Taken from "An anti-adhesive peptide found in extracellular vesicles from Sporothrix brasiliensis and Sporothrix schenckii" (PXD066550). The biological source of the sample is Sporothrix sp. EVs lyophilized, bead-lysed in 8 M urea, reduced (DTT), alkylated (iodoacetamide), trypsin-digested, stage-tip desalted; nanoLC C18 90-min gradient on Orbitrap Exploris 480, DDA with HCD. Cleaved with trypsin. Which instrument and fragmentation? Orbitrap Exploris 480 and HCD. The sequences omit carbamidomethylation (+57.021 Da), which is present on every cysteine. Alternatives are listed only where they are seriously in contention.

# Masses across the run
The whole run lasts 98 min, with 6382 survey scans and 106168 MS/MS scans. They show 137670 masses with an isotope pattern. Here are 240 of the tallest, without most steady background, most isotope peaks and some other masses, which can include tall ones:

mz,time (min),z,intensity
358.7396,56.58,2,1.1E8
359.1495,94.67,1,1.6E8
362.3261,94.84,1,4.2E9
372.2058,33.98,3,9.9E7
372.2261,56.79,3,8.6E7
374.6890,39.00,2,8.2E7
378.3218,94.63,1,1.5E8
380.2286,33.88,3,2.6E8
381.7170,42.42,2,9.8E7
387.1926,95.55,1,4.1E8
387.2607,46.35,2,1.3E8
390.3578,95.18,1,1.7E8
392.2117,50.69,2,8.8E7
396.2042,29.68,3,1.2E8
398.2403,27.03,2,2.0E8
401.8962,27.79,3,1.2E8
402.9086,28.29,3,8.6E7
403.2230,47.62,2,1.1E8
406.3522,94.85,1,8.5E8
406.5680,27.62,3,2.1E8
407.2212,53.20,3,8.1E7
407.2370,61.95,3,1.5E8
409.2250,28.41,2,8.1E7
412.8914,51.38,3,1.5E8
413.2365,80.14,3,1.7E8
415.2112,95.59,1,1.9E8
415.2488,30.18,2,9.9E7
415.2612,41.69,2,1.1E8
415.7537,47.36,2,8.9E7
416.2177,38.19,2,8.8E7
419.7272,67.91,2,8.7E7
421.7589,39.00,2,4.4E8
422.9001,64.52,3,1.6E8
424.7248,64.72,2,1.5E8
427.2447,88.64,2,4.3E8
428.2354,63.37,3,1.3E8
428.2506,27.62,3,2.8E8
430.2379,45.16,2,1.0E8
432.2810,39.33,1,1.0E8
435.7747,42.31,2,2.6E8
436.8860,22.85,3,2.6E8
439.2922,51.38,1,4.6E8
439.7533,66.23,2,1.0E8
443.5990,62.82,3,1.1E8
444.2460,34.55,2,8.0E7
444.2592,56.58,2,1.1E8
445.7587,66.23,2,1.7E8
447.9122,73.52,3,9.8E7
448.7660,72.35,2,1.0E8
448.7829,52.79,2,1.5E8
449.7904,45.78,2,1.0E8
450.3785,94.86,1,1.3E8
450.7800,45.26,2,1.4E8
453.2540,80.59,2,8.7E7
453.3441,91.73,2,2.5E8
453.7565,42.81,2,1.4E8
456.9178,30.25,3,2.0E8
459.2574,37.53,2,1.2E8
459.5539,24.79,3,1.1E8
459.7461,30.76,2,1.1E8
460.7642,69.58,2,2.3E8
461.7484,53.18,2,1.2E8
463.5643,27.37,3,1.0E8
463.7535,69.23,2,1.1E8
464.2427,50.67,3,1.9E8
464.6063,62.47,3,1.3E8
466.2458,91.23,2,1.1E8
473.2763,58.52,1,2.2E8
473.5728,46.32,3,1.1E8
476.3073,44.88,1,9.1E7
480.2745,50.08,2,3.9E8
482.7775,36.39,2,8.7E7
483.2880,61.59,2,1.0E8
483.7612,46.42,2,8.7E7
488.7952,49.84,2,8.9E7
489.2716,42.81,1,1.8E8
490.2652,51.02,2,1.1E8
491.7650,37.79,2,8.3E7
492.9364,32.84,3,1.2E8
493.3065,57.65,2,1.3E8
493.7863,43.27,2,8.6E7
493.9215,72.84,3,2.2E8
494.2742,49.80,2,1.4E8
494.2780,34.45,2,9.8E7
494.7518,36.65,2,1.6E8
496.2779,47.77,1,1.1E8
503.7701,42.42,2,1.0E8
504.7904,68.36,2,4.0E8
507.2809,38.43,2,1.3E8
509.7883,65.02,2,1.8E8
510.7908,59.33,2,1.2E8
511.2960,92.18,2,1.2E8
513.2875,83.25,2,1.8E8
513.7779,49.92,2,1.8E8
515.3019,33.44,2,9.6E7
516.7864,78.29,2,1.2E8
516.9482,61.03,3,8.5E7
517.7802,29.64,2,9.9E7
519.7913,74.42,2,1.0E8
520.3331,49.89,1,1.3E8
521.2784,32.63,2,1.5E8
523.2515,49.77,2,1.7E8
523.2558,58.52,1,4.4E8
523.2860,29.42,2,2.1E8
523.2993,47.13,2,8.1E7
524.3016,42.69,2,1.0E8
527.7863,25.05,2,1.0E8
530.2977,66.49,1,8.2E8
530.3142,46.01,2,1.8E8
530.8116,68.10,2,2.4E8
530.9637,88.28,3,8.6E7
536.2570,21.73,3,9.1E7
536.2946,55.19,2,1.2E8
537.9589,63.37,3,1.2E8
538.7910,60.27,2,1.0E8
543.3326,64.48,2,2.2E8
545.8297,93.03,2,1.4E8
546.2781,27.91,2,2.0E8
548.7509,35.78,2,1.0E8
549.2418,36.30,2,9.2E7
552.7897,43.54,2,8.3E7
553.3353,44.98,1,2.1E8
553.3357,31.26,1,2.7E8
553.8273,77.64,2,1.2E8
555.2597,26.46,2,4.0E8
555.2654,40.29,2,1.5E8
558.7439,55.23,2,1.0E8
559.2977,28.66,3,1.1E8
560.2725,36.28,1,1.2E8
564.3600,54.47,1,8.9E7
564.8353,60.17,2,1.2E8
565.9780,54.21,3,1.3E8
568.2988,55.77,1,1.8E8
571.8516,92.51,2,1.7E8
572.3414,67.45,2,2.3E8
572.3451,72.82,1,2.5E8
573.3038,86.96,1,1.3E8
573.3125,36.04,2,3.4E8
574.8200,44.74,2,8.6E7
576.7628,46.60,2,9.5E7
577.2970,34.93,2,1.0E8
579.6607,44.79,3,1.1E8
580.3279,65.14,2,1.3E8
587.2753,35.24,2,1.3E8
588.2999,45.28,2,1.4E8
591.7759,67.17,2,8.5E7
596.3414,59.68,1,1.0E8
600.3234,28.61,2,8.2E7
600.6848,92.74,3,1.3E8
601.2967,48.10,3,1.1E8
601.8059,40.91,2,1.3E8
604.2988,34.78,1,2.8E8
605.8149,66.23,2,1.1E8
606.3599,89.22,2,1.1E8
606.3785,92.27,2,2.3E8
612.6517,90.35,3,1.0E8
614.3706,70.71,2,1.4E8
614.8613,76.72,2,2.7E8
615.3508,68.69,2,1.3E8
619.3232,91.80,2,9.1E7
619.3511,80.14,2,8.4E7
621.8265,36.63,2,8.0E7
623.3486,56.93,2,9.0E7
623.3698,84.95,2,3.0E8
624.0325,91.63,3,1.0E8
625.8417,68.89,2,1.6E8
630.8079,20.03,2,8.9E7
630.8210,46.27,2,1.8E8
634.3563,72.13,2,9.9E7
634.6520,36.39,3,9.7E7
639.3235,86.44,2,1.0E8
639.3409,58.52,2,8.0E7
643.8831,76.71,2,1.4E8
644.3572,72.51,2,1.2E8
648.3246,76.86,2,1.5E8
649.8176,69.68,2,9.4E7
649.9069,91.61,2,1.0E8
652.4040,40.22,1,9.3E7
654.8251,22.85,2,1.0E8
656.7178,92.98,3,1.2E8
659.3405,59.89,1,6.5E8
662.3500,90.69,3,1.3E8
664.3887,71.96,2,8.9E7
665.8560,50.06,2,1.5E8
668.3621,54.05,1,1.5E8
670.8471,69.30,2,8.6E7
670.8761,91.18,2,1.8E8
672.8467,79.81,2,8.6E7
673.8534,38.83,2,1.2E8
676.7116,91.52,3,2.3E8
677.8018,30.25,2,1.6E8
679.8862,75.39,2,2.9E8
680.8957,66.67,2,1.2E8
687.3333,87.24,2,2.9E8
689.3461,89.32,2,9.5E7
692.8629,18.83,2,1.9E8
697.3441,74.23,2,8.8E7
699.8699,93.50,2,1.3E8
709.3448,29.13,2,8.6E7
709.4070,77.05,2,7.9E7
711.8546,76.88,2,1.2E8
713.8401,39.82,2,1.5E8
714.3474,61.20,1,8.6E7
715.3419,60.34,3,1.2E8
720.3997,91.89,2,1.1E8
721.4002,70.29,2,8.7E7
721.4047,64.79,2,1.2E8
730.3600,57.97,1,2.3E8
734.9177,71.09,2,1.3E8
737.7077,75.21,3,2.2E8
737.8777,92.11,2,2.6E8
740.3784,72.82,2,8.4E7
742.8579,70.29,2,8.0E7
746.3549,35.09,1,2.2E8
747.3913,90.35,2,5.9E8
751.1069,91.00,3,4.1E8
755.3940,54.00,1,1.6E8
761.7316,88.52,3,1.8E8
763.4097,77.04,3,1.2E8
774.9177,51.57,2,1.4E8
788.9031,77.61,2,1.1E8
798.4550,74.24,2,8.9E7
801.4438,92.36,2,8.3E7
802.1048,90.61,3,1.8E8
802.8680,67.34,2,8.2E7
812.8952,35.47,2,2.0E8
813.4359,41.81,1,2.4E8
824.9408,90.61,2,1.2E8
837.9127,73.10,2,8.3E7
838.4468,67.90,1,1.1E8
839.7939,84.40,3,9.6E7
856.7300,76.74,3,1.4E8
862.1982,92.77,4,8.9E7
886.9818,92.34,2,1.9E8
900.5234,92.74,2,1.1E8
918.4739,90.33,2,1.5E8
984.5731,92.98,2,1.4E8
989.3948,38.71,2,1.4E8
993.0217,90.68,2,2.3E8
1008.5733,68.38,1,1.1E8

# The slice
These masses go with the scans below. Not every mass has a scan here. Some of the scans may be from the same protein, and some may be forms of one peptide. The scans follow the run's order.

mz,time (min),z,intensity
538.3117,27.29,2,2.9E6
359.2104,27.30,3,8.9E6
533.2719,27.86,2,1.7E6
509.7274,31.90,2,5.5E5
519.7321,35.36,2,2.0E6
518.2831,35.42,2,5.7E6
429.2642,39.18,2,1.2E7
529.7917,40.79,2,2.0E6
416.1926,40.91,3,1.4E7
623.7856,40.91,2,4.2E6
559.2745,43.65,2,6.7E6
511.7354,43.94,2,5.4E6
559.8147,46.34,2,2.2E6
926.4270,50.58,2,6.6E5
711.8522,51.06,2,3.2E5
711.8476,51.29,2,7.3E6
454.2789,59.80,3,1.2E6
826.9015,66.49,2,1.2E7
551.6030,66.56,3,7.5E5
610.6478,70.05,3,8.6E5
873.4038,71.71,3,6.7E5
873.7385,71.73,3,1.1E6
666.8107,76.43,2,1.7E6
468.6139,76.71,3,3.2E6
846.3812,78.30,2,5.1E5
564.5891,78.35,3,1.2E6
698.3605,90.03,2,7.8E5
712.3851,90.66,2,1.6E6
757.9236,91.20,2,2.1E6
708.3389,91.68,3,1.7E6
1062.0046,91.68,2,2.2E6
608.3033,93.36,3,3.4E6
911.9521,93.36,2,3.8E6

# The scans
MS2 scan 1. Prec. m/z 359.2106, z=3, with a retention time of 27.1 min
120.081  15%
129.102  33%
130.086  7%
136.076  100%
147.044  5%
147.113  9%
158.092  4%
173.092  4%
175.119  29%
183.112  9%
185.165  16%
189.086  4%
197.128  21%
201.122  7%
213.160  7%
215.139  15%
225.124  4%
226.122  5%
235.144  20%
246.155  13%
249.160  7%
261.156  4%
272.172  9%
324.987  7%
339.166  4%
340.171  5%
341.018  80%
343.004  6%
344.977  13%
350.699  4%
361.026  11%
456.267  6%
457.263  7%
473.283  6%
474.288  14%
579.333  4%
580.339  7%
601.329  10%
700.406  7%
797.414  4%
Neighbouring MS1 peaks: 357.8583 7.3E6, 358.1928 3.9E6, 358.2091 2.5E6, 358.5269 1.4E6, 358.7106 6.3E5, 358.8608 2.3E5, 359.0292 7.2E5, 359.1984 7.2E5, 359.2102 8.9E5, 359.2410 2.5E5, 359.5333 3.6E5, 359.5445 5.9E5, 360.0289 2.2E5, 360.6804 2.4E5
Best match: YVLVKDPNK [fairly confident, 95%]
Protein: Eukaryotic translation initiation factor 3 subunit D (SEUCBS140593_009427, A0ABP0CWF8, Sporothrix eucalyptigena)
Assigned peaks:
  147.113 y(1)+
  261.156 y(2)+
  601.329 y(5)+
  700.406 y(6)+
  350.699 y(6)++
  129.102 y(1)-H2O+
  130.086 y(1)-NH3+
  235.144 a(2)+
  136.076 imm. Y

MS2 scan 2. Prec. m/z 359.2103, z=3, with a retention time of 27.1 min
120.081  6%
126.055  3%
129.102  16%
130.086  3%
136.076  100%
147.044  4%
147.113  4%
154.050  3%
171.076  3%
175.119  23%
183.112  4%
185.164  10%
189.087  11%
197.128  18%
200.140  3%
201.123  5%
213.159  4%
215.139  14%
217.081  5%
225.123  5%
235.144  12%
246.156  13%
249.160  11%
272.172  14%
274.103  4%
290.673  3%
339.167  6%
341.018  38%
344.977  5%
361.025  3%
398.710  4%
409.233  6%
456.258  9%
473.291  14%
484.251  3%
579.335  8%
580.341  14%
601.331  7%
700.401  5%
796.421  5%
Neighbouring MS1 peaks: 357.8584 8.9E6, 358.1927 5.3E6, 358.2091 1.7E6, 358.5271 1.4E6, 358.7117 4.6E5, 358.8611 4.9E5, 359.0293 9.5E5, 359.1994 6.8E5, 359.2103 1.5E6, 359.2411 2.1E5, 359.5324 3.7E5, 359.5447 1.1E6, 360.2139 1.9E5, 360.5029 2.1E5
Same precursor as scan 1 and at about the same time. The peaks in common include scan 1's y(1)+, y(5)+ and y(6)+.
Best match: YVLVKDPNK [fairly confident, 90%]
Protein: Eukaryotic translation initiation factor 3 subunit D (SEUCBS140593_009427, A0ABP0CWF8, Sporothrix eucalyptigena)
Assigned peaks:
  147.113 y(1)+
  601.331 y(5)+
  700.401 y(6)+
  129.102 y(1)-H2O+
  130.086 y(1)-NH3+
  456.258 b(8)-H2O++
  235.144 a(2)+
  136.076 imm. Y

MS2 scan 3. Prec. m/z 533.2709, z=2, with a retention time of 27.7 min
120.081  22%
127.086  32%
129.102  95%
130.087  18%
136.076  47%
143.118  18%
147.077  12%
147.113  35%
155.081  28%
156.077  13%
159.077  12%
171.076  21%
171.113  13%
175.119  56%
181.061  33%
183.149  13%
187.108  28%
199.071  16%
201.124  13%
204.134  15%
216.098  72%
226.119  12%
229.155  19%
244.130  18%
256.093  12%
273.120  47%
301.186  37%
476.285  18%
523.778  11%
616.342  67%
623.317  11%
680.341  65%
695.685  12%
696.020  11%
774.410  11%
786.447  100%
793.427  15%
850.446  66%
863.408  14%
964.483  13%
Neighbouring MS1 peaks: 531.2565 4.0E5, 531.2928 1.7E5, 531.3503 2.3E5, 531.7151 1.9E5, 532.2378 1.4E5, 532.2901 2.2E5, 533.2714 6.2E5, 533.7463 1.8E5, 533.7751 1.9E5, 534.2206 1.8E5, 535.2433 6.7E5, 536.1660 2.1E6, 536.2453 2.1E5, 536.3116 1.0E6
Best match: SQGIGM[Oxidation]TSLR [confident, 99%]
Protein: D-xylose 1-dehydrogenase (NADP(+), D-xylono-1,5-lactone-forming) (XYD1, A0ABP0BP41, Sporothrix eucalyptigena)
Assigned peaks:
  175.119 y(1)+
  476.285 y(4)+
  623.317 y(5)+
  680.341 y(6)+
  793.427 y(7)+
  850.446 y(8)+
  216.098 b(2)+
  273.120 b(3)+
  616.342 y(6)-CH4SO+
  786.447 y(8)-CH4SO+
  199.071 b(2)-NH3+
  256.093 b(3)-NH3+

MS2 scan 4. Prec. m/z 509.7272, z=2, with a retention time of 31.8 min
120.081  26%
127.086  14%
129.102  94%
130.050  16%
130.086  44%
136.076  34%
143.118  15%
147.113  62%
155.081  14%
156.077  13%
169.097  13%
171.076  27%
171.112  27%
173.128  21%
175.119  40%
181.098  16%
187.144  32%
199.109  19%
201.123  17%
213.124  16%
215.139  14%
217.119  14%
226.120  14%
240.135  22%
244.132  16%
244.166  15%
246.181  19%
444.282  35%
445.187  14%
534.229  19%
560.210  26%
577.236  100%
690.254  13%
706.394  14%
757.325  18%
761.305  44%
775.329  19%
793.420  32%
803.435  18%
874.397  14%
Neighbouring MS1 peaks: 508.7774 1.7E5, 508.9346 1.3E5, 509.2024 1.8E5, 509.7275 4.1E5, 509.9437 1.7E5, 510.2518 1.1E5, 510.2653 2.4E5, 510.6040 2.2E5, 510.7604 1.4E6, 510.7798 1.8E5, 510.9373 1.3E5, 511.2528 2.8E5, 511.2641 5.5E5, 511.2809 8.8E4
Best match: [Carbamyl]-TIADMCHK [tentative, 40%]
Protein: Eukaryotic translation initiation factor 3 subunit D (SEUCBS140593_009427, A0ABP0CWF8, Sporothrix eucalyptigena), if the peptide is right
Assigned peaks:
  147.113 y(1)+
  761.305 y(6)+
  874.397 y(7)+
  129.102 y(1)-H2O+
  130.086 y(1)-NH3+
  240.135 b(2)-H2O+

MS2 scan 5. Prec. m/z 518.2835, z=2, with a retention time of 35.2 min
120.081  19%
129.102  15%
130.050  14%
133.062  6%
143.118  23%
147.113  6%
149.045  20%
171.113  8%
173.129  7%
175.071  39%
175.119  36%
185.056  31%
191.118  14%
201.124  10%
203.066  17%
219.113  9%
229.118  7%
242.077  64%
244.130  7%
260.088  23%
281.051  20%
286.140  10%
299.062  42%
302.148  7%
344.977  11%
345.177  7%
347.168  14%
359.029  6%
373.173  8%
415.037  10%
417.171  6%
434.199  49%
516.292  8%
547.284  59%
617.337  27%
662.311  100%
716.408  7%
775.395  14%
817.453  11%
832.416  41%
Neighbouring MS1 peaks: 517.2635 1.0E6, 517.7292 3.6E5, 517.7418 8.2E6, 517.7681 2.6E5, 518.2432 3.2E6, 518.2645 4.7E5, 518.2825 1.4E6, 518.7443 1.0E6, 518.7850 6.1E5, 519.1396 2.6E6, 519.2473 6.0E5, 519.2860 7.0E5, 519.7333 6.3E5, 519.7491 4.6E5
Best match: AFTVTAAQAR [confident, 99%]
Protein: D-xylose 1-dehydrogenase (NADP(+), D-xylono-1,5-lactone-forming) (XYD1, A0ABP0BP41, Sporothrix eucalyptigena)
Assigned peaks:
  175.119 y(1)+
  516.292 y(5)+
  617.337 y(6)+
  716.408 y(7)+
  817.453 y(8)+
  219.113 b(2)+
  302.148 b(3)-H2O+
  191.118 a(2)+
  120.081 imm. F

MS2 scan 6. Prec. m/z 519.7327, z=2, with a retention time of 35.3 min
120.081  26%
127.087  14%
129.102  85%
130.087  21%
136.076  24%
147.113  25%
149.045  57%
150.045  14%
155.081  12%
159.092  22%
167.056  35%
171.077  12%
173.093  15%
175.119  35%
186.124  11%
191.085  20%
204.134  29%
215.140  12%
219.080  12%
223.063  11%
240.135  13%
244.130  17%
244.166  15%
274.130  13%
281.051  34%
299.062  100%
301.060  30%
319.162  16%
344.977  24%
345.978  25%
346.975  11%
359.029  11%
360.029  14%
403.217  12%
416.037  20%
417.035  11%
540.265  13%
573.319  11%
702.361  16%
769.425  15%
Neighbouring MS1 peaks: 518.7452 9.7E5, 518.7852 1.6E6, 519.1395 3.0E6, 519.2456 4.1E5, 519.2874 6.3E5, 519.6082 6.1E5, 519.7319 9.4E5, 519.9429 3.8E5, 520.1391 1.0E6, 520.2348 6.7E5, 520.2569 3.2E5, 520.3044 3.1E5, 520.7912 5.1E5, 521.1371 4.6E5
Best match: M[Oxidation]ADWTVDGK [confident, 99%]
Protein: Eukaryotic translation initiation factor 3 subunit D (SEUCBS140593_009427, A0ABP0CWF8, Sporothrix eucalyptigena)
Assigned peaks:
  147.113 y(1)+
  204.134 y(2)+
  319.162 y(3)+
  219.080 b(2)+
  129.102 y(1)-H2O+
  130.087 y(1)-NH3+
  186.124 y(2)-H2O+
  155.081 b(2)-CH4SO+
  191.085 a(2)+
  159.092 imm. W

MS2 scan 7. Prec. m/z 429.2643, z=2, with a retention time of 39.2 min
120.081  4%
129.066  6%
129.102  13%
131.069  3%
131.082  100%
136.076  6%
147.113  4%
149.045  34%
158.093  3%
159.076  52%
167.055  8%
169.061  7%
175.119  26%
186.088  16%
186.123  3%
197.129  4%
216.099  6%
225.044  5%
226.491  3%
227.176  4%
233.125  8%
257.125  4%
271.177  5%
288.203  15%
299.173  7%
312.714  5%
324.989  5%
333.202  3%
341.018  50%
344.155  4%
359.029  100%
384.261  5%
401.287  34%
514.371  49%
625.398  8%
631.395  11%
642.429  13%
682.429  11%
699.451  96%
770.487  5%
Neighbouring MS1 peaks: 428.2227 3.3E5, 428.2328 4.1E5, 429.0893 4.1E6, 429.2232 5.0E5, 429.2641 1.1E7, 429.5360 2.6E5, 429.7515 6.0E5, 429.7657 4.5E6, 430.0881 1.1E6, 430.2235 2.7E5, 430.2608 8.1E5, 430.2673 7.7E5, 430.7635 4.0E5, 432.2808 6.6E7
Best match: SAGQILLR [confident, 99%]
Protein: D-xylose reductase (xyl1, A0ABP0CP68, Sporothrix eucalyptigena)
Assigned peaks:
  175.119 y(1)+
  288.203 y(2)+
  401.287 y(3)+
  514.371 y(4)+
  642.429 y(5)+
  699.451 y(6)+
  770.487 y(7)+
  159.076 b(2)+
  216.099 b(3)+
  344.155 b(4)+
  158.093 y(1)-NH3+
  271.177 y(2)-NH3+
  384.261 y(3)-NH3+
  625.398 y(5)-NH3+
  682.429 y(6)-NH3+
  131.082 a(2)+
  129.066 int(AG)
  186.088 int(GQ)
  227.176 int(IL)
  257.125 int(AGQ)
  299.173 int(GQI)

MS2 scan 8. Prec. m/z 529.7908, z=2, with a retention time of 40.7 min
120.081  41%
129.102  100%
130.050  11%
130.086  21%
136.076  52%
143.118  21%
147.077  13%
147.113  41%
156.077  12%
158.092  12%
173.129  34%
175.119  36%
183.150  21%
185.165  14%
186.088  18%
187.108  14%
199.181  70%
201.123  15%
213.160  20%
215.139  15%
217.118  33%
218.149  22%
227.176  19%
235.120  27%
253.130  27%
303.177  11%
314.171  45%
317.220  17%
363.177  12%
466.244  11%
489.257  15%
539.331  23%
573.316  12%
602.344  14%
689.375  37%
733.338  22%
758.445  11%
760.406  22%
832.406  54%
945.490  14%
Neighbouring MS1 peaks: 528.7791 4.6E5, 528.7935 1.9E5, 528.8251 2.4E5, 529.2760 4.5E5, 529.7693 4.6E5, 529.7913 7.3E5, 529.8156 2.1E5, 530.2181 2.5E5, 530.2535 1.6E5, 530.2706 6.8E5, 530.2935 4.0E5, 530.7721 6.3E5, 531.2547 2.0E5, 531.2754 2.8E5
Best match: IIVNDDLEK [confident, 99%]
Protein: guanylate kinase (GUK1, A0ABP0CMU5, Sporothrix eucalyptigena)
Assigned peaks:
  147.113 y(1)+
  733.338 y(6)+
  832.406 y(7)+
  945.490 y(8)+
  227.176 b(2)+
  129.102 y(1)-H2O+
  130.086 y(1)-NH3+
  199.181 a(2)+

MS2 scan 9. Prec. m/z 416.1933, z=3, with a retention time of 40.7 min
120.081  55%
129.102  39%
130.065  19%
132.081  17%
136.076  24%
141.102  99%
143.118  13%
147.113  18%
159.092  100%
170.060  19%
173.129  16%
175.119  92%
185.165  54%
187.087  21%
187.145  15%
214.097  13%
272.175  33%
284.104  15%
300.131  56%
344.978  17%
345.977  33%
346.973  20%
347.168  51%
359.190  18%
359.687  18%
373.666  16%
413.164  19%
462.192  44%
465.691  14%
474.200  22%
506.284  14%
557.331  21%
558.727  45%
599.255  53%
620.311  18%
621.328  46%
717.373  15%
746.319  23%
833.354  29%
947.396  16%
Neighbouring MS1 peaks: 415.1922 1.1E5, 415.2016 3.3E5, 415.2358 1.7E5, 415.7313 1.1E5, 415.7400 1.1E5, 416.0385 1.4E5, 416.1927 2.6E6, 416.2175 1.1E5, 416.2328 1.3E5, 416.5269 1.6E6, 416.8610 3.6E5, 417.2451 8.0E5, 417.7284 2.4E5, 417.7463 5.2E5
Best match: LWNSFHDGDR [confident, 99%]
Protein: D-xylose reductase (xyl1, A0ABP0CP68, Sporothrix eucalyptigena)
Assigned peaks:
  175.119 y(1)+
  347.168 y(3)+
  462.192 y(4)+
  599.255 y(5)+
  300.131 y(5)++
  746.319 y(6)+
  373.666 y(6)++
  833.354 y(7)+
  947.396 y(8)+
  474.200 y(8)++
  465.691 y(8)-NH3++
  558.727 y(9)-NH3++
  272.175 a(2)+
  120.081 imm. F
  159.092 imm. W

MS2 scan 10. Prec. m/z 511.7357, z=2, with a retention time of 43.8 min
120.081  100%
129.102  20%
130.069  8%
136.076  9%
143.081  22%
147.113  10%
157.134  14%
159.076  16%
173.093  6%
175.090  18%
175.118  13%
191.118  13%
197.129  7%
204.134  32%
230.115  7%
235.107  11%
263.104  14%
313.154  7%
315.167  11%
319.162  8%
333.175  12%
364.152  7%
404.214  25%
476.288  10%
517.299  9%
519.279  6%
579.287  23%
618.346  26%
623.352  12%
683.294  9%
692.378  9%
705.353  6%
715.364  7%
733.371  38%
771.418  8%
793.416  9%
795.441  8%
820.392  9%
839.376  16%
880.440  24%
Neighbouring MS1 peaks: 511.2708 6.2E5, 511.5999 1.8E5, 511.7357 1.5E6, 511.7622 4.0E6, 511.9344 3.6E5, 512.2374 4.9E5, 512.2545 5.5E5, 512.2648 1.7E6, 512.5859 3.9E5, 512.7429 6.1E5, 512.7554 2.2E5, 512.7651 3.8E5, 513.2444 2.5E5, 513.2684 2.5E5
Relative to scan 6, the neutral mass is about 15.99 Da lighter. Shared peaks include that scan's y(1)+, y(2)+ and y(3)+.
Best match: MADWTVDGK [fairly confident, 90%]
Protein: Eukaryotic translation initiation factor 3 subunit D (SEUCBS140593_009427, A0ABP0CWF8, Sporothrix eucalyptigena)
Assigned peaks:
  147.113 y(1)+
  204.134 y(2)+
  319.162 y(3)+
  519.279 y(5)+
  705.353 y(6)+
  820.392 y(7)+
  129.102 y(1)-H2O+
  175.090 a(2)+
Likely interfering peptide: AAFDTLAEGK, charge 2, m/z 511.76; its peaks: b(2)+ 143.081, y(3)+ 333.175, y(4)+ 404.214, y(5)+ 517.299, y(6)+ 618.346, y(7)+ 733.371, y(8)+ 880.440

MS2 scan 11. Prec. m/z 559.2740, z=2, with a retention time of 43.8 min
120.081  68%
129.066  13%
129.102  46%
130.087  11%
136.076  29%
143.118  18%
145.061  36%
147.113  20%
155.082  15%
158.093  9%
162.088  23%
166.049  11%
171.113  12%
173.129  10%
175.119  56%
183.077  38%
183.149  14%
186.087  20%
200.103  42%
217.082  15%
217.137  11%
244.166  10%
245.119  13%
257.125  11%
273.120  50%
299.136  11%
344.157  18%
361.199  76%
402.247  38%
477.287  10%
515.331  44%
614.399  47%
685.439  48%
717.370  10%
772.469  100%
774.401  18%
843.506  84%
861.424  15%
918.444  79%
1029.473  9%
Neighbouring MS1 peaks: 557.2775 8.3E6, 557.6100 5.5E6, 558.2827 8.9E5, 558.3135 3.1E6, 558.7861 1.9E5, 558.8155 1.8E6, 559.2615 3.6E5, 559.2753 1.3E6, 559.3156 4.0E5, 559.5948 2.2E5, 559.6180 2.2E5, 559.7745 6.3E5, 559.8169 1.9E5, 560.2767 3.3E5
Best match: AQGSGGALDWR [confident, 99%]
Protein: Eukaryotic translation initiation factor 3 subunit D (SEUCBS140593_009427, A0ABP0CWF8, Sporothrix eucalyptigena)
Assigned peaks:
  175.119 y(1)+
  361.199 y(2)+
  717.370 y(6)+
  861.424 y(8)+
  918.444 y(9)+
  200.103 b(2)+
  257.125 b(3)+
  344.157 b(4)+
  158.093 y(1)-NH3+
  1029.473 y(10)-NH3+
  183.077 b(2)-NH3+
  186.087 int(GGA)
  273.120 int(QGS)

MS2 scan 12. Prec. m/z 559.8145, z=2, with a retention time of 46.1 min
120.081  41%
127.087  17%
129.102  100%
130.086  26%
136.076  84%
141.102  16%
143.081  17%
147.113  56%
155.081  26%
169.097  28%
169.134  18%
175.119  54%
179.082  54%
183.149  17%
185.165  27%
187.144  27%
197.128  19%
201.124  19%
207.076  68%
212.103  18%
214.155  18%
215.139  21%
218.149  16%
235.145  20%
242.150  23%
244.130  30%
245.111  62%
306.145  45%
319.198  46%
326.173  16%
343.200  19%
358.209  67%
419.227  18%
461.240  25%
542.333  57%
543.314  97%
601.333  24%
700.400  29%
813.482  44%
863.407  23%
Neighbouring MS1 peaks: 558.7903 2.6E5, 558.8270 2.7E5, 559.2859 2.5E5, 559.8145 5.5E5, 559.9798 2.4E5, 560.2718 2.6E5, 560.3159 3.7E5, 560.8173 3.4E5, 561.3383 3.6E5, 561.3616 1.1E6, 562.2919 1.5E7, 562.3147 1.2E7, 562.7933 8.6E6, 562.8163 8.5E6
Relative to scan 1, the neutral mass is about 43.00 Da heavier. Shared peaks include that scan's y(1)+, y(5)+ and y(6)+.
Best match: [Carbamyl]-YVLVKDPNK [fairly confident, 90%]
Protein: Eukaryotic translation initiation factor 3 subunit D (SEUCBS140593_009427, A0ABP0CWF8, Sporothrix eucalyptigena)
Assigned peaks:
  147.113 y(1)+
  358.209 y(3)+
  601.333 y(5)+
  700.400 y(6)+
  813.482 y(7)+
  207.076 b(1)+
  306.145 b(2)+
  419.227 b(3)+
  129.102 y(1)-H2O+
  130.086 y(1)-NH3+
  244.130 y(2)-NH3+
  179.082 a(1)+
  343.200 int(VKD)
  136.076 imm. Y

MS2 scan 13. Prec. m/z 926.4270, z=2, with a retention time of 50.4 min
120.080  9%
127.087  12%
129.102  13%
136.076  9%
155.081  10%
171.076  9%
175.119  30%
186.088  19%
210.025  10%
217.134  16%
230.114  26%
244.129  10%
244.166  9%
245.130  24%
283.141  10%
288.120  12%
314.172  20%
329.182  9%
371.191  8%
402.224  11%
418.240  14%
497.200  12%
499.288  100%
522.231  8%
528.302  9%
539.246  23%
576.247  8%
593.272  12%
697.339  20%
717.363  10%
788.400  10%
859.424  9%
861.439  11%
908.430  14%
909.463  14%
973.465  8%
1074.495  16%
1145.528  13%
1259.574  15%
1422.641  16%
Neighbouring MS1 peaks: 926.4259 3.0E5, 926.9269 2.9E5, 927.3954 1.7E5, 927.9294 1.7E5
Best match: ANPFYNASEETEPPASK [fairly confident, 90%]
Protein: Eukaryotic translation initiation factor 3 subunit D (SEUCBS140593_009427, A0ABP0CWF8, Sporothrix eucalyptigena)
Assigned peaks:
  499.288 y(5)+
  1074.495 y(10)+
  1145.528 y(11)+
  1259.574 y(12)+
  1422.641 y(13)+
  186.088 b(2)+
  283.141 b(3)+
  593.272 b(5)+
  129.102 y(1)-H2O+
  576.247 b(5)-NH3+
  288.120 int(ASE)
  120.080 imm. F
  136.076 imm. Y

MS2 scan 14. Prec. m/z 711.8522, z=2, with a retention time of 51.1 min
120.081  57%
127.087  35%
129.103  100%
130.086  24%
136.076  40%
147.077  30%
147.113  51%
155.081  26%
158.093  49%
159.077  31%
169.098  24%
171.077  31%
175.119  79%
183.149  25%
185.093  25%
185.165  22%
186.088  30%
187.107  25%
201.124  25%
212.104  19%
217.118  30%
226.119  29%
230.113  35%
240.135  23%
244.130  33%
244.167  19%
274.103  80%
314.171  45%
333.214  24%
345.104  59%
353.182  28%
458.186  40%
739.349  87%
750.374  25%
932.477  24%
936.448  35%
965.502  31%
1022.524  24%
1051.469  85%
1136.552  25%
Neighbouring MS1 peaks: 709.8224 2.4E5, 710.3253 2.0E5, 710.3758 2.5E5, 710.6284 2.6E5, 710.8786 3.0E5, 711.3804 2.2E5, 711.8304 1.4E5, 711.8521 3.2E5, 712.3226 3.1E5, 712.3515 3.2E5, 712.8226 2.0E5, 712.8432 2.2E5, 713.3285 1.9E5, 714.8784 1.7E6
Best match: NATNGEDQFLSVK [fairly confident, 90%]
Protein: Eukaryotic translation initiation factor 3 subunit D (SEUCBS140593_009427, A0ABP0CWF8, Sporothrix eucalyptigena)
Assigned peaks:
  147.113 y(1)+
  333.214 y(3)+
  965.502 y(8)+
  1022.524 y(9)+
  1136.552 y(10)+
  186.088 b(2)+
  129.103 y(1)-H2O+
  130.086 y(1)-NH3+
  158.093 a(2)+
  120.081 imm. F

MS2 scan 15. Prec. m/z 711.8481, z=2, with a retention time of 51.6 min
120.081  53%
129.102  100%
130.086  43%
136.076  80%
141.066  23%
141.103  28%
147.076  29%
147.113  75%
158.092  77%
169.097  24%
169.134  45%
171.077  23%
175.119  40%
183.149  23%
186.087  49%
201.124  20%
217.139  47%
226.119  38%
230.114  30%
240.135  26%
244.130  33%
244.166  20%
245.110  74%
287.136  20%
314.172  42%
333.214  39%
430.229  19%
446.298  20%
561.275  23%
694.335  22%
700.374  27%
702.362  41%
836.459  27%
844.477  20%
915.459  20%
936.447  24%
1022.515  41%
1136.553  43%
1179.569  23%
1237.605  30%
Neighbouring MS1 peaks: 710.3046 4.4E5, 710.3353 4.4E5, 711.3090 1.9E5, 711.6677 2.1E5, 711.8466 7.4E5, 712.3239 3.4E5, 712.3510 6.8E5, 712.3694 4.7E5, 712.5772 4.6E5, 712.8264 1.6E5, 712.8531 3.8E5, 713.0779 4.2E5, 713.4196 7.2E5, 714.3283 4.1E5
Same precursor as scan 14. The peaks in common include that scan's b(2)+, y(1)+, y(3)+, y(9)+ and y(10)+.
Best match: NATNGEDQFLSVK [confident, 99%]
Protein: Eukaryotic translation initiation factor 3 subunit D (SEUCBS140593_009427, A0ABP0CWF8, Sporothrix eucalyptigena)
Assigned peaks:
  147.113 y(1)+
  333.214 y(3)+
  446.298 y(4)+
  836.459 y(7)+
  1022.515 y(9)+
  1136.553 y(10)+
  1237.605 y(11)+
  186.087 b(2)+
  287.136 b(3)+
  129.102 y(1)-H2O+
  130.086 y(1)-NH3+
  158.092 a(2)+
  120.081 imm. F

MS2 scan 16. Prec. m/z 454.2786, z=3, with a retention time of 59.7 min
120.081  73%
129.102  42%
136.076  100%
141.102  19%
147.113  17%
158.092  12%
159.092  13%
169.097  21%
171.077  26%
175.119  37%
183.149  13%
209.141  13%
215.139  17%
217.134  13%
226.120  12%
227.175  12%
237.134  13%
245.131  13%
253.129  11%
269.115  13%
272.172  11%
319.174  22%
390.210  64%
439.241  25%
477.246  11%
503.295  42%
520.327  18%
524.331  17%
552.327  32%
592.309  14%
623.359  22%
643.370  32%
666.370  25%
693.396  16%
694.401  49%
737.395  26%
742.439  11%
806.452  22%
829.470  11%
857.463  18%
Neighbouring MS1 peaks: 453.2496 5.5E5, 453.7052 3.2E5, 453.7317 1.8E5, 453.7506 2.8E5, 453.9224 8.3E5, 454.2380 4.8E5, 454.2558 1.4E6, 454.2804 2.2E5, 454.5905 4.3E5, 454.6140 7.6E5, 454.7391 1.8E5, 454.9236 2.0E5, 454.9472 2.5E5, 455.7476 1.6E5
Best match: HVILGVVGWKPR [confident, 99%]
Protein: Eukaryotic translation initiation factor 3 subunit D (SEUCBS140593_009427, A0ABP0CWF8, Sporothrix eucalyptigena)
Assigned peaks:
  175.119 y(1)+
  272.172 y(2)+
  643.370 y(5)+
  742.439 y(6)+
  237.134 b(2)+
  520.327 b(5)+
  158.092 y(1)-NH3+
  209.141 a(2)+
  159.092 imm. W

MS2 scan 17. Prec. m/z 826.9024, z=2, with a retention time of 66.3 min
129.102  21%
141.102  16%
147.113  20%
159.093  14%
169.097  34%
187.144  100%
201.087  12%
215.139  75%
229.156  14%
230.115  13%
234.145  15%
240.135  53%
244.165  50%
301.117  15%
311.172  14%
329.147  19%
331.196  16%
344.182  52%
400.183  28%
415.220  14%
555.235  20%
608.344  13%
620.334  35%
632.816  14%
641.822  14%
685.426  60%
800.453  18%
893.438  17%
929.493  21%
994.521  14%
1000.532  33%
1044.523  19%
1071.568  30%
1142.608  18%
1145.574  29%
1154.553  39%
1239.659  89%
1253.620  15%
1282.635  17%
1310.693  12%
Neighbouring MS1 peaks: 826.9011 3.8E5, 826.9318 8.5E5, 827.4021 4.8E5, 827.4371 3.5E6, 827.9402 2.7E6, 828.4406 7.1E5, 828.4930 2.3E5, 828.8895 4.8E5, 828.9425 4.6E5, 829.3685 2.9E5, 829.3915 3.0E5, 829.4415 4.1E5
Best match: VDNAVCADTVYNAIK [fairly confident, 90%]
Protein: D-xylose reductase (xyl1, A0ABP0CP68, Sporothrix eucalyptigena)
Assigned peaks:
  147.113 y(1)+
  608.344 y(5)+
  994.521 y(9)+
  1154.553 y(10)+
  1253.620 y(11)+
  329.147 b(3)+
  400.183 b(4)+
  129.102 y(1)-H2O+

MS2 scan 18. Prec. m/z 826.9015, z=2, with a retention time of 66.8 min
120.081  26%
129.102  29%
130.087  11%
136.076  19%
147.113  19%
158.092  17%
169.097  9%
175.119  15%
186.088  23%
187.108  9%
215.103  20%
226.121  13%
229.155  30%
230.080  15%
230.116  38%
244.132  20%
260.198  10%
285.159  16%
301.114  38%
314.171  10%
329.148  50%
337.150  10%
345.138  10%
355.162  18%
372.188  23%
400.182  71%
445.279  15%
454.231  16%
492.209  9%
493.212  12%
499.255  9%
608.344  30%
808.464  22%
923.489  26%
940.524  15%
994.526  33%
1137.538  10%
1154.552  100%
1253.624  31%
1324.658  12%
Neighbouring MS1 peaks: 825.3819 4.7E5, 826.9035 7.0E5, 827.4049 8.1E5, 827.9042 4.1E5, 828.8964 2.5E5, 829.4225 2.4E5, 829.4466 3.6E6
Same precursor as scan 17. Recurring here: scan 17's b(3)+, b(4)+, y(1)+, y(5)+, y(9)+, y(10)+ and y(11)+.
Best match: VDNAVCADTVYNAIK [confident, 99%]
Protein: D-xylose reductase (xyl1, A0ABP0CP68, Sporothrix eucalyptigena)
Assigned peaks:
  147.113 y(1)+
  260.198 y(2)+
  445.279 y(4)+
  608.344 y(5)+
  808.464 y(7)+
  923.489 y(8)+
  994.526 y(9)+
  1154.552 y(10)+
  1253.624 y(11)+
  1324.658 y(12)+
  215.103 b(2)+
  329.148 b(3)+
  400.182 b(4)+
  499.255 b(5)+
  129.102 y(1)-H2O+
  130.087 y(1)-NH3+
  1137.538 y(10)-NH3+
  187.108 a(2)+
  372.188 a(4)+
  158.092 int(NA-CO)
  186.088 int(NA)
  230.080 int(DN)
  285.159 int(NAV)
  301.114 int(DNA)
  136.076 imm. Y

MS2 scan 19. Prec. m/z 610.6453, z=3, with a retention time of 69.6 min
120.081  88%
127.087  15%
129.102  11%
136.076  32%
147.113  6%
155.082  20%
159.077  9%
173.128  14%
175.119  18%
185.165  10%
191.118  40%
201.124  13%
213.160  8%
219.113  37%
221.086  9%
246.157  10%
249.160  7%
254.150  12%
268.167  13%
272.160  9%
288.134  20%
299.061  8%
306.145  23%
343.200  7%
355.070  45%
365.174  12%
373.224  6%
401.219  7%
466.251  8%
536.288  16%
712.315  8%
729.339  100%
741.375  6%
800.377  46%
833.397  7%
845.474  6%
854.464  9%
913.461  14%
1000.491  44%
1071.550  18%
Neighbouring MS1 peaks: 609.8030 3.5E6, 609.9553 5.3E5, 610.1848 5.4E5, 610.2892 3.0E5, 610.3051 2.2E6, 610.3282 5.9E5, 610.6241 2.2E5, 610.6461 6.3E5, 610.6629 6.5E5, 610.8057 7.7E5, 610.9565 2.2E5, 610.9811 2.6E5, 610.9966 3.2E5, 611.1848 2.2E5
Best match: TGADESTTIVLQFPGHR picked at isotope +1 [leaning, 75%]
Protein: D-xylose 1-dehydrogenase (NADP(+), D-xylono-1,5-lactone-forming) (XYD1, A0ABP0BP41, Sporothrix eucalyptigena), if the peptide is right
Assigned peaks:
  175.119 y(1)+
  466.251 y(4)+
  741.375 y(6)+
  854.464 y(7)+
  159.077 b(2)+
  120.081 imm. F

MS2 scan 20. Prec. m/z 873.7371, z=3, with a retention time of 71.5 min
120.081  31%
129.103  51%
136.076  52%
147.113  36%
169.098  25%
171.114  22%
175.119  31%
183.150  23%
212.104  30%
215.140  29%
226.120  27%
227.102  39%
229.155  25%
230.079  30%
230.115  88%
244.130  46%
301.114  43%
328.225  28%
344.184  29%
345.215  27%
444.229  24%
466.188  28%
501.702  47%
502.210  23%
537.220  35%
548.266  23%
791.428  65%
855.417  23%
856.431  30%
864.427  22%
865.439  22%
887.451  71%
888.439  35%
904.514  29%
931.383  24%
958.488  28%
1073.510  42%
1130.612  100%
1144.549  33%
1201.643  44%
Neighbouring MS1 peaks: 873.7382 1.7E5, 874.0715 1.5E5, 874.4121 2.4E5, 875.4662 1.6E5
Best match: EN[Deamidated]AALDMVTVNENAADAPLEAADGSK picked at isotope +2 [doubtful, 25%]; else ENAALDMVTVN[Deamidated]ENAADAPLEAADGSK picked at isotope +2 [doubtful, 15%]; else ENAALDMVTVNEN[Deamidated]AADAPLEAADGSK picked at isotope +2 [doubtful, 15%]
Protein: Eukaryotic translation initiation factor 3 subunit D (SEUCBS140593_009427, A0ABP0CWF8, Sporothrix eucalyptigena), if the peptide is right
Assigned peaks for the leading candidate:
  147.113 y(1)+
  548.266 y(6)+
  887.451 y(9)+
  444.229 y(9)++
  958.488 y(10)+
  1073.510 y(11)+
  1144.549 y(12)+
  129.103 y(1)-H2O+
  230.115 y(5)-H2O++

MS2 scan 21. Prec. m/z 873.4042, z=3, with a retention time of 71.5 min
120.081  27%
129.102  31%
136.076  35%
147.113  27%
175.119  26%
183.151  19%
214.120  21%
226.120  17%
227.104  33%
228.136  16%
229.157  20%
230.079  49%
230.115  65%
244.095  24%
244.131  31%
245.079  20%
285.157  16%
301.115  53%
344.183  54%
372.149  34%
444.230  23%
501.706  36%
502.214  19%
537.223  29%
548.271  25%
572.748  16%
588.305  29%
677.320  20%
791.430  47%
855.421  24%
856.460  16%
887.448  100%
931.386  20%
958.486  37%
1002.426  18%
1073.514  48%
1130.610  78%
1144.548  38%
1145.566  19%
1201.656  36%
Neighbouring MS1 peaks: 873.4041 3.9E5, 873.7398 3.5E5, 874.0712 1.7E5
Best match: EN[Deamidated]AALDMVTVNENAADAPLEAADGSK picked at isotope +1 [doubtful, 35%]; else ENAALDMVTVN[Deamidated]ENAADAPLEAADGSK picked at isotope +1 [doubtful, 30%]; else ENAALDMVTVNEN[Deamidated]AADAPLEAADGSK picked at isotope +1 [doubtful, 20%]
Protein: Eukaryotic translation initiation factor 3 subunit D (SEUCBS140593_009427, A0ABP0CWF8, Sporothrix eucalyptigena)
Assigned peaks for the leading candidate:
  147.113 y(1)+
  548.271 y(6)+
  677.320 y(7)+
  887.448 y(9)+
  444.230 y(9)++
  958.486 y(10)+
  1073.514 y(11)+
  1144.548 y(12)+
  245.079 b(2)+
  129.102 y(1)-H2O+
  230.115 y(5)-H2O++
  244.095 int(ADG)

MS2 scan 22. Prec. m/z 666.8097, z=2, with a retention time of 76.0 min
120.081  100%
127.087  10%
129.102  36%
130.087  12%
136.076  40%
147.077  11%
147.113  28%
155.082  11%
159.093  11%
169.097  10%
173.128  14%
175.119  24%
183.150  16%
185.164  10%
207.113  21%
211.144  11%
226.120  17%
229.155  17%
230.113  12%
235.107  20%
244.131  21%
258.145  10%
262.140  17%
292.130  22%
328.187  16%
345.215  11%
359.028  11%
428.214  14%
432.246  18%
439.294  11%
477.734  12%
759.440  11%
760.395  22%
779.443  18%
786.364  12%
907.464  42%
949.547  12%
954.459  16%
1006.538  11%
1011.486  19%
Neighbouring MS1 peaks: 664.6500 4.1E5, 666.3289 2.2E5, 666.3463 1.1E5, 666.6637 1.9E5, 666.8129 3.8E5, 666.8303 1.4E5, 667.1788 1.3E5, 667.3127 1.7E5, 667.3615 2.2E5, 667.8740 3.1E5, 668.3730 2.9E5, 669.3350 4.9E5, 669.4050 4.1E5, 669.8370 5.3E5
Best match: SSFGPASFEEFK [fairly confident, 85%]
Protein: D-xylose reductase (xyl1, A0ABP0CP68, Sporothrix eucalyptigena)
Assigned peaks:
  147.113 y(1)+
  786.364 y(6)+
  954.459 y(8)+
  477.734 y(8)++
  1011.486 y(9)+
  129.102 y(1)-H2O+
  130.087 y(1)-NH3+
  147.077 a(2)+
  226.120 int(GPA)
  292.130 int(SFG)
  120.081 imm. F

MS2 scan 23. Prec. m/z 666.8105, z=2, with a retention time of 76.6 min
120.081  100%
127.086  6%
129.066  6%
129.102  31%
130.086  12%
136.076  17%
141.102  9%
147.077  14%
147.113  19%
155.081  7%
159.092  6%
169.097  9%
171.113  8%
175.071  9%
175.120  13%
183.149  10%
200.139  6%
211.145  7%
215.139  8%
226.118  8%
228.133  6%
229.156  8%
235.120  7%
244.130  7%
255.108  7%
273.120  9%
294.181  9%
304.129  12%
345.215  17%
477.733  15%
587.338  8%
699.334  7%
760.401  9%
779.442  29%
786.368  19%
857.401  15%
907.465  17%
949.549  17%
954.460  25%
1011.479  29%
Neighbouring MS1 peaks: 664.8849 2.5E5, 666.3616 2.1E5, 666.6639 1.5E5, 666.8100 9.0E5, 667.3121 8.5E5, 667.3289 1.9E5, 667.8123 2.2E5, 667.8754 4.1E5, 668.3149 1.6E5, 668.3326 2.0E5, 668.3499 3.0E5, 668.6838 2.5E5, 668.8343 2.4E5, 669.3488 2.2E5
Same precursor as scan 22. The peaks in common include that scan's y(1)+, y(6)+, y(8)+, y(8)++ and y(9)+.
Best match: SSFGPASFEEFK [confident, 99%]
Protein: D-xylose reductase (xyl1, A0ABP0CP68, Sporothrix eucalyptigena)
Assigned peaks:
  147.113 y(1)+
  294.181 y(2)+
  699.334 y(5)+
  786.368 y(6)+
  857.401 y(7)+
  954.460 y(8)+
  477.733 y(8)++
  1011.479 y(9)+
  175.071 b(2)+
  129.102 y(1)-H2O+
  130.086 y(1)-NH3+
  304.129 b(3)-H2O+
  147.077 a(2)+
  127.086 int(GP-CO)
  141.102 int(PA-CO)
  155.081 int(GP)
  169.097 int(PA)
  226.118 int(GPA)
  120.081 imm. F

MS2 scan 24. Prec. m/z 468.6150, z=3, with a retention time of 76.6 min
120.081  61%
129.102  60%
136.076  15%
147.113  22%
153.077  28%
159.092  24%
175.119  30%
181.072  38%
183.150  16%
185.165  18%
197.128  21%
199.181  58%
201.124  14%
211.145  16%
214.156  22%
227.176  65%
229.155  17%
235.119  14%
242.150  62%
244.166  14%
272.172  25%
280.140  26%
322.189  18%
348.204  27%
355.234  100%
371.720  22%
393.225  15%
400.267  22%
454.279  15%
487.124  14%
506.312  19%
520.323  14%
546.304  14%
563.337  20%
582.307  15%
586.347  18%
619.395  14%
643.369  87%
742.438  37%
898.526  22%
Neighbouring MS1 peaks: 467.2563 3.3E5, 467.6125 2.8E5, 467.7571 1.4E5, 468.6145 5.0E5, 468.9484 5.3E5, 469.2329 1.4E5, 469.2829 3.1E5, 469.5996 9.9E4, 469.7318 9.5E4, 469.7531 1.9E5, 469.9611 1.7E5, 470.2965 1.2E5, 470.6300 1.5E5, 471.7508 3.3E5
Compared with scan 16, this peptide measures about 43.01 Da heavier. Recurring here: scan 16's y(1)+, y(2)+, y(5)+ and y(6)+. Moved by the same mass: scan 16's b(2)+ to 280.140, b(5)+ to 563.337.
Best match: [Carbamyl]-HVILGVVGWKPR [fairly confident, 85%]
Protein: Eukaryotic translation initiation factor 3 subunit D (SEUCBS140593_009427, A0ABP0CWF8, Sporothrix eucalyptigena)
Assigned peaks:
  175.119 y(1)+
  272.172 y(2)+
  400.267 y(3)+
  586.347 y(4)+
  643.369 y(5)+
  322.189 y(5)++
  742.438 y(6)+
  371.720 y(6)++
  898.526 y(8)+
  181.072 b(1)+
  280.140 b(2)+
  393.225 b(3)+
  506.312 b(4)+
  563.337 b(5)+
  153.077 a(1)+
  159.092 imm. W

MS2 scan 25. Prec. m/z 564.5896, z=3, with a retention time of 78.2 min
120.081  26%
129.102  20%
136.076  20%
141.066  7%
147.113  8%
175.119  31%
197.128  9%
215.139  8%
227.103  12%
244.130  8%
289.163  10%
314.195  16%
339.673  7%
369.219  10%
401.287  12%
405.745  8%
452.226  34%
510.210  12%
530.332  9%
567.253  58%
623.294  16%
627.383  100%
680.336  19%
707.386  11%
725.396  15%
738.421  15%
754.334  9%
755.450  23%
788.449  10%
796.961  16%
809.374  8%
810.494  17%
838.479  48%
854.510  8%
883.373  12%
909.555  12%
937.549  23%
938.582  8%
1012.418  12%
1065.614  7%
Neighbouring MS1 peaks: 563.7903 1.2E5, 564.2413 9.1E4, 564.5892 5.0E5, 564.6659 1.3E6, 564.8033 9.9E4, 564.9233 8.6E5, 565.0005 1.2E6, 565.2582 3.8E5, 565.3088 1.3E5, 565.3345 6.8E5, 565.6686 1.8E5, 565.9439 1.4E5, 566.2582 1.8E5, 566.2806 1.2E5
Best match: ADWHLMEEIDYNR [confident, 99%]
Protein: Eukaryotic translation initiation factor 3 subunit D (SEUCBS140593_009427, A0ABP0CWF8, Sporothrix eucalyptigena)
Assigned peaks:
  175.119 y(1)+
  289.163 y(2)+
  452.226 y(3)+
  567.253 y(4)+
  680.336 y(5)+
  809.374 y(6)+
  510.210 b(4)+
  623.294 b(5)+
  754.334 b(6)+
  883.373 b(7)+
  1012.418 b(8)+
  136.076 imm. Y

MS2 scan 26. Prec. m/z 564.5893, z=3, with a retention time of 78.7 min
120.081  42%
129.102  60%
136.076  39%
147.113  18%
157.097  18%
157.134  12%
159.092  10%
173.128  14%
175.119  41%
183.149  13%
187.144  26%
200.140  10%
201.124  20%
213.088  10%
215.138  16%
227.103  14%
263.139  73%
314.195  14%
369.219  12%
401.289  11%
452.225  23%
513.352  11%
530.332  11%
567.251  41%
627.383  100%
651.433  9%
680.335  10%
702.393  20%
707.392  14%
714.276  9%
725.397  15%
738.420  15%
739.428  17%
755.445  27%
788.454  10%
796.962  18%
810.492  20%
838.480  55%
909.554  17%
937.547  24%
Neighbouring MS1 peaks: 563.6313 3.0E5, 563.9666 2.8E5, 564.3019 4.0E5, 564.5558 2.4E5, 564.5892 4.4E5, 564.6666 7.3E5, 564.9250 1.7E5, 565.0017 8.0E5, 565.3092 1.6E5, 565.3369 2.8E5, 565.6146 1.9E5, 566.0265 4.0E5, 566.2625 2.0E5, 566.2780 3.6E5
Same precursor as scan 25. Recurring here: scan 25's y(1)+, y(3)+, y(4)+ and y(5)+.
Best match: ADWHLMEEIDYNR [fairly confident, 90%]
Protein: Eukaryotic translation initiation factor 3 subunit D (SEUCBS140593_009427, A0ABP0CWF8, Sporothrix eucalyptigena)
Assigned peaks:
  175.119 y(1)+
  452.225 y(3)+
  567.251 y(4)+
  680.335 y(5)+
  136.076 imm. Y
  159.092 imm. W

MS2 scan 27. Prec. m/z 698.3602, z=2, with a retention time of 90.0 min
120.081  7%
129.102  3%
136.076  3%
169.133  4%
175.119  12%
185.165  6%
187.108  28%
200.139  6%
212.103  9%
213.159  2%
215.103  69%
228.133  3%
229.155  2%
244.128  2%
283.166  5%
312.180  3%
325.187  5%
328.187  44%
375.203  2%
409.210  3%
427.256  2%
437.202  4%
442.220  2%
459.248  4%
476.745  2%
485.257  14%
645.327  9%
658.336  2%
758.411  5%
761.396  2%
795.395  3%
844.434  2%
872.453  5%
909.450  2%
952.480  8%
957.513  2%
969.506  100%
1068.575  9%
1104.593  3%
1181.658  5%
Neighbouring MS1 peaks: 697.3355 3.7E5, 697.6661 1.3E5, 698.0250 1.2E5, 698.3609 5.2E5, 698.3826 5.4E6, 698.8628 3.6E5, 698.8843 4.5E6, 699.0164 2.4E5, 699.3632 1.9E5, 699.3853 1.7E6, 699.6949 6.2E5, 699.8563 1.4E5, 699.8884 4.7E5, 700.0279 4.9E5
Best match: NLFLM[Oxidation]EAVWTR [fairly confident, 90%]
Protein: D-xylose 1-dehydrogenase (NADP(+), D-xylono-1,5-lactone-forming) (XYD1, A0ABP0BP41, Sporothrix eucalyptigena)
Assigned peaks:
  175.119 y(1)+
  761.396 y(6)+
  228.133 b(2)+
  375.203 b(3)+
  844.434 y(7)-CH4SO+
  957.513 y(8)-CH4SO+
  200.139 a(2)+
  120.081 imm. F

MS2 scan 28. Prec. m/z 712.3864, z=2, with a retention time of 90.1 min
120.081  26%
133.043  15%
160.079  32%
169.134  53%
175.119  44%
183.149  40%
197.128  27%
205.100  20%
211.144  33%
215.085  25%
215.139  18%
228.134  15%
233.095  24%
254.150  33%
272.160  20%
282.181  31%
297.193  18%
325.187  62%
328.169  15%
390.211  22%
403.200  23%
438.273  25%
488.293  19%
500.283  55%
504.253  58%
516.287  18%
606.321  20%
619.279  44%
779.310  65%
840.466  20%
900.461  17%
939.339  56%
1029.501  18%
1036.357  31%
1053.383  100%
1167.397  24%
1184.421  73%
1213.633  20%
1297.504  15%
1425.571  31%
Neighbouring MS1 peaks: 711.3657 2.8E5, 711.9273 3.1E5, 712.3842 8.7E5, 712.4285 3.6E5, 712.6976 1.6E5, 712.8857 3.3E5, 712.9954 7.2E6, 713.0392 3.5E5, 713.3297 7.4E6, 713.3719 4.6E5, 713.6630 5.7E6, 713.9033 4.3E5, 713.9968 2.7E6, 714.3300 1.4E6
Best match: PLALEWVDPEVR [confident, 99%]
Protein: D-xylose reductase (xyl1, A0ABP0CP68, Sporothrix eucalyptigena)
Assigned peaks:
  175.119 y(1)+
  500.283 y(4)+
  900.461 y(7)+
  1029.501 y(8)+
  1213.633 y(10)+
  211.144 b(2)+
  282.181 b(3)+
  183.149 a(2)+

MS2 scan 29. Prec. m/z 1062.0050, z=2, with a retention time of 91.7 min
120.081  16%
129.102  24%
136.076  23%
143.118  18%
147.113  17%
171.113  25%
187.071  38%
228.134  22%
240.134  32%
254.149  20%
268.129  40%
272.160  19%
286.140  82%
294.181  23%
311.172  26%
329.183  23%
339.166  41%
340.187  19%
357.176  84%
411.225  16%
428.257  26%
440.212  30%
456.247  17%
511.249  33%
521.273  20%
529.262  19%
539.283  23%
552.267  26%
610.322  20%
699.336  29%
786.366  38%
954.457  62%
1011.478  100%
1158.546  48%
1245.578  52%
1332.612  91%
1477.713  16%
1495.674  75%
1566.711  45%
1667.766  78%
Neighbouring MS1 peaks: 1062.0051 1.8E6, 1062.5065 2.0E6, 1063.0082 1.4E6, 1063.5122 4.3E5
Compared with scan 23, the neutral mass is about 790.39 Da heavier. Recurring here: that scan's y(1)+, y(2)+, y(5)+, y(6)+, y(8)+ and y(9)+.
Best match: EGVAVTAYSSFGPASFEEFK [confident, 99%]
Protein: D-xylose reductase (xyl1, A0ABP0CP68, Sporothrix eucalyptigena)
Assigned peaks:
  147.113 y(1)+
  294.181 y(2)+
  552.267 y(4)+
  699.336 y(5)+
  786.366 y(6)+
  954.457 y(8)+
  1011.478 y(9)+
  1158.546 y(10)+
  1245.578 y(11)+
  1332.612 y(12)+
  1495.674 y(13)+
  1566.711 y(14)+
  1667.766 y(15)+
  187.071 b(2)+
  286.140 b(3)+
  357.176 b(4)+
  456.247 b(5)+
  129.102 y(1)-H2O+
  268.129 b(3)-H2O+
  339.166 b(4)-H2O+
  539.283 b(6)-H2O+
  610.322 b(7)-H2O+
  329.183 a(4)+
  143.118 int(VA-CO)
  171.113 int(VA)
  228.134 int(GVA)
  254.149 int(AVT-H2O)
  272.160 int(AVT)
  120.081 imm. F
  136.076 imm. Y

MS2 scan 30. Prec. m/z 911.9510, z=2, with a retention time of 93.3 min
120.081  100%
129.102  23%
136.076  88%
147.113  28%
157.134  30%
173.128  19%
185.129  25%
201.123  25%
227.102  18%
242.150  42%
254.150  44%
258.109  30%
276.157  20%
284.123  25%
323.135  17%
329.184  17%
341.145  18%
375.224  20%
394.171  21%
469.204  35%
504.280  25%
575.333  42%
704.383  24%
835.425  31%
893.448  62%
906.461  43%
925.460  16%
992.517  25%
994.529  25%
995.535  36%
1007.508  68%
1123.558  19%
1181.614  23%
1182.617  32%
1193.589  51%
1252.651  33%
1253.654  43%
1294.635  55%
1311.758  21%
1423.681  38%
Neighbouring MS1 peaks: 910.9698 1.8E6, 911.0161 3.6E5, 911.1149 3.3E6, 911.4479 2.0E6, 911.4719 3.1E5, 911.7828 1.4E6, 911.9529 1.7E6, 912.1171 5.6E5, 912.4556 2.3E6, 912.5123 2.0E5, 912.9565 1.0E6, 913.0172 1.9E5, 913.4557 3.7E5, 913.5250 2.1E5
Best match: ASIQETWTAMESLVEK [confident, 99%]
Protein: D-xylose reductase (xyl1, A0ABP0CP68, Sporothrix eucalyptigena)
Assigned peaks:
  147.113 y(1)+
  276.157 y(2)+
  375.224 y(3)+
  704.383 y(6)+
  835.425 y(7)+
  906.461 y(8)+
  1007.508 y(9)+
  1193.589 y(10)+
  1294.635 y(11)+
  1423.681 y(12)+
  129.102 y(1)-H2O+
  254.150 b(3)-H2O+
  329.184 int(SIQ)

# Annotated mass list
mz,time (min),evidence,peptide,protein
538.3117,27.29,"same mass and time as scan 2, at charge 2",YVLVKDPNK,Eukaryotic translation initiation factor 3 subunit D (A0ABP0CWF8)
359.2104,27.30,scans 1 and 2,YVLVKDPNK,Eukaryotic translation initiation factor 3 subunit D (A0ABP0CWF8)
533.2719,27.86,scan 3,SQGIGM[Oxidation]TSLR,XYD1
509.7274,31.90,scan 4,[Carbamyl]-TIADMCHK (only a guess),"Eukaryotic translation initiation factor 3 subunit D (A0ABP0CWF8), if the peptide is right"
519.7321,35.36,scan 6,M[Oxidation]ADWTVDGK,Eukaryotic translation initiation factor 3 subunit D (A0ABP0CWF8)
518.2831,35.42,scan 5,AFTVTAAQAR,XYD1
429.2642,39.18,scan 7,SAGQILLR,xyl1
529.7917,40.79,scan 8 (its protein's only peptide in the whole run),IIVNDDLEK,GUK1 (rests on one peptide)
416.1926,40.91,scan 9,LWNSFHDGDR,xyl1
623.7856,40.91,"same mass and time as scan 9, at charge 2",LWNSFHDGDR,xyl1
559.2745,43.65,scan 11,AQGSGGALDWR,Eukaryotic translation initiation factor 3 subunit D (A0ABP0CWF8)
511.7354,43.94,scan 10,MADWTVDGK,Eukaryotic translation initiation factor 3 subunit D (A0ABP0CWF8)
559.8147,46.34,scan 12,[Carbamyl]-YVLVKDPNK,Eukaryotic translation initiation factor 3 subunit D (A0ABP0CWF8)
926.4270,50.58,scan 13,ANPFYNASEETEPPASK,Eukaryotic translation initiation factor 3 subunit D (A0ABP0CWF8)
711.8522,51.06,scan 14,NATNGEDQFLSVK,Eukaryotic translation initiation factor 3 subunit D (A0ABP0CWF8)
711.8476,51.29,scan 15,NATNGEDQFLSVK,Eukaryotic translation initiation factor 3 subunit D (A0ABP0CWF8)
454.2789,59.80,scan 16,HVILGVVGWKPR,Eukaryotic translation initiation factor 3 subunit D (A0ABP0CWF8)
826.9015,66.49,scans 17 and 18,VDNAVCADTVYNAIK,xyl1
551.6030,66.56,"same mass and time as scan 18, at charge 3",VDNAVCADTVYNAIK,xyl1
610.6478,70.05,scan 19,TGADESTTIVLQFPGHR picked at isotope +1 (uncertain),"XYD1, if the peptide is right"
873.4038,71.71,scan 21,EN[Deamidated]AALDMVTVNENAADAPLEAADGSK picked at isotope +1 (uncertain),Eukaryotic translation initiation factor 3 subunit D (A0ABP0CWF8)
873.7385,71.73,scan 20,EN[Deamidated]AALDMVTVNENAADAPLEAADGSK picked at isotope +2 (only a guess),"Eukaryotic translation initiation factor 3 subunit D (A0ABP0CWF8), if the peptide is right"
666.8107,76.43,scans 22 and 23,SSFGPASFEEFK,xyl1
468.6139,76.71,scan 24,[Carbamyl]-HVILGVVGWKPR,Eukaryotic translation initiation factor 3 subunit D (A0ABP0CWF8)
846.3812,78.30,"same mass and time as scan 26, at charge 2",ADWHLMEEIDYNR,Eukaryotic translation initiation factor 3 subunit D (A0ABP0CWF8)
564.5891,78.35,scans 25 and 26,ADWHLMEEIDYNR,Eukaryotic translation initiation factor 3 subunit D (A0ABP0CWF8)
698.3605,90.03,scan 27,NLFLM[Oxidation]EAVWTR,XYD1
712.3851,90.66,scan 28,PLALEWVDPEVR,xyl1
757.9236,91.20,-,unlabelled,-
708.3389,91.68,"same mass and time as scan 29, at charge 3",EGVAVTAYSSFGPASFEEFK,xyl1
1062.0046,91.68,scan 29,EGVAVTAYSSFGPASFEEFK,xyl1
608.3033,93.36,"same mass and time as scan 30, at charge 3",ASIQETWTAMESLVEK,xyl1
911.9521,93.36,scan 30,ASIQETWTAMESLVEK,xyl1

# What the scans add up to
- Scans 1, 2, 6, 10, 11, 12, 13, 14, 15, 16, 21, 24, 25 and 26: 8 peptides of Eukaryotic translation initiation factor 3 subunit D (SEUCBS140593_009427, A0ABP0CWF8, Sporothrix eucalyptigena). These scans cover residues 44-52, 184-196, 302-327, 365-381, 412-424, 433-443, 496-507 and 539-547 of its 575 residues. Scans 4 and 20 may belong here too.
- Scans 3, 5 and 27: 3 peptides of D-xylose 1-dehydrogenase (NADP(+), D-xylono-1,5-lactone-forming) (XYD1, A0ABP0BP41, Sporothrix eucalyptigena). These scans cover residues 112-121, 131-141 and 258-267 of its 403 residues. Scan 19 may belong here too.
- Scans 7, 9, 17, 18, 22, 23, 28, 29 and 30: 7 peptides of D-xylose reductase (xyl1, A0ABP0CP68, Sporothrix eucalyptigena). These scans cover residues 24-38, 80-89, 114-125, 144-159, 209-228 and 254-261 of its 324 residues.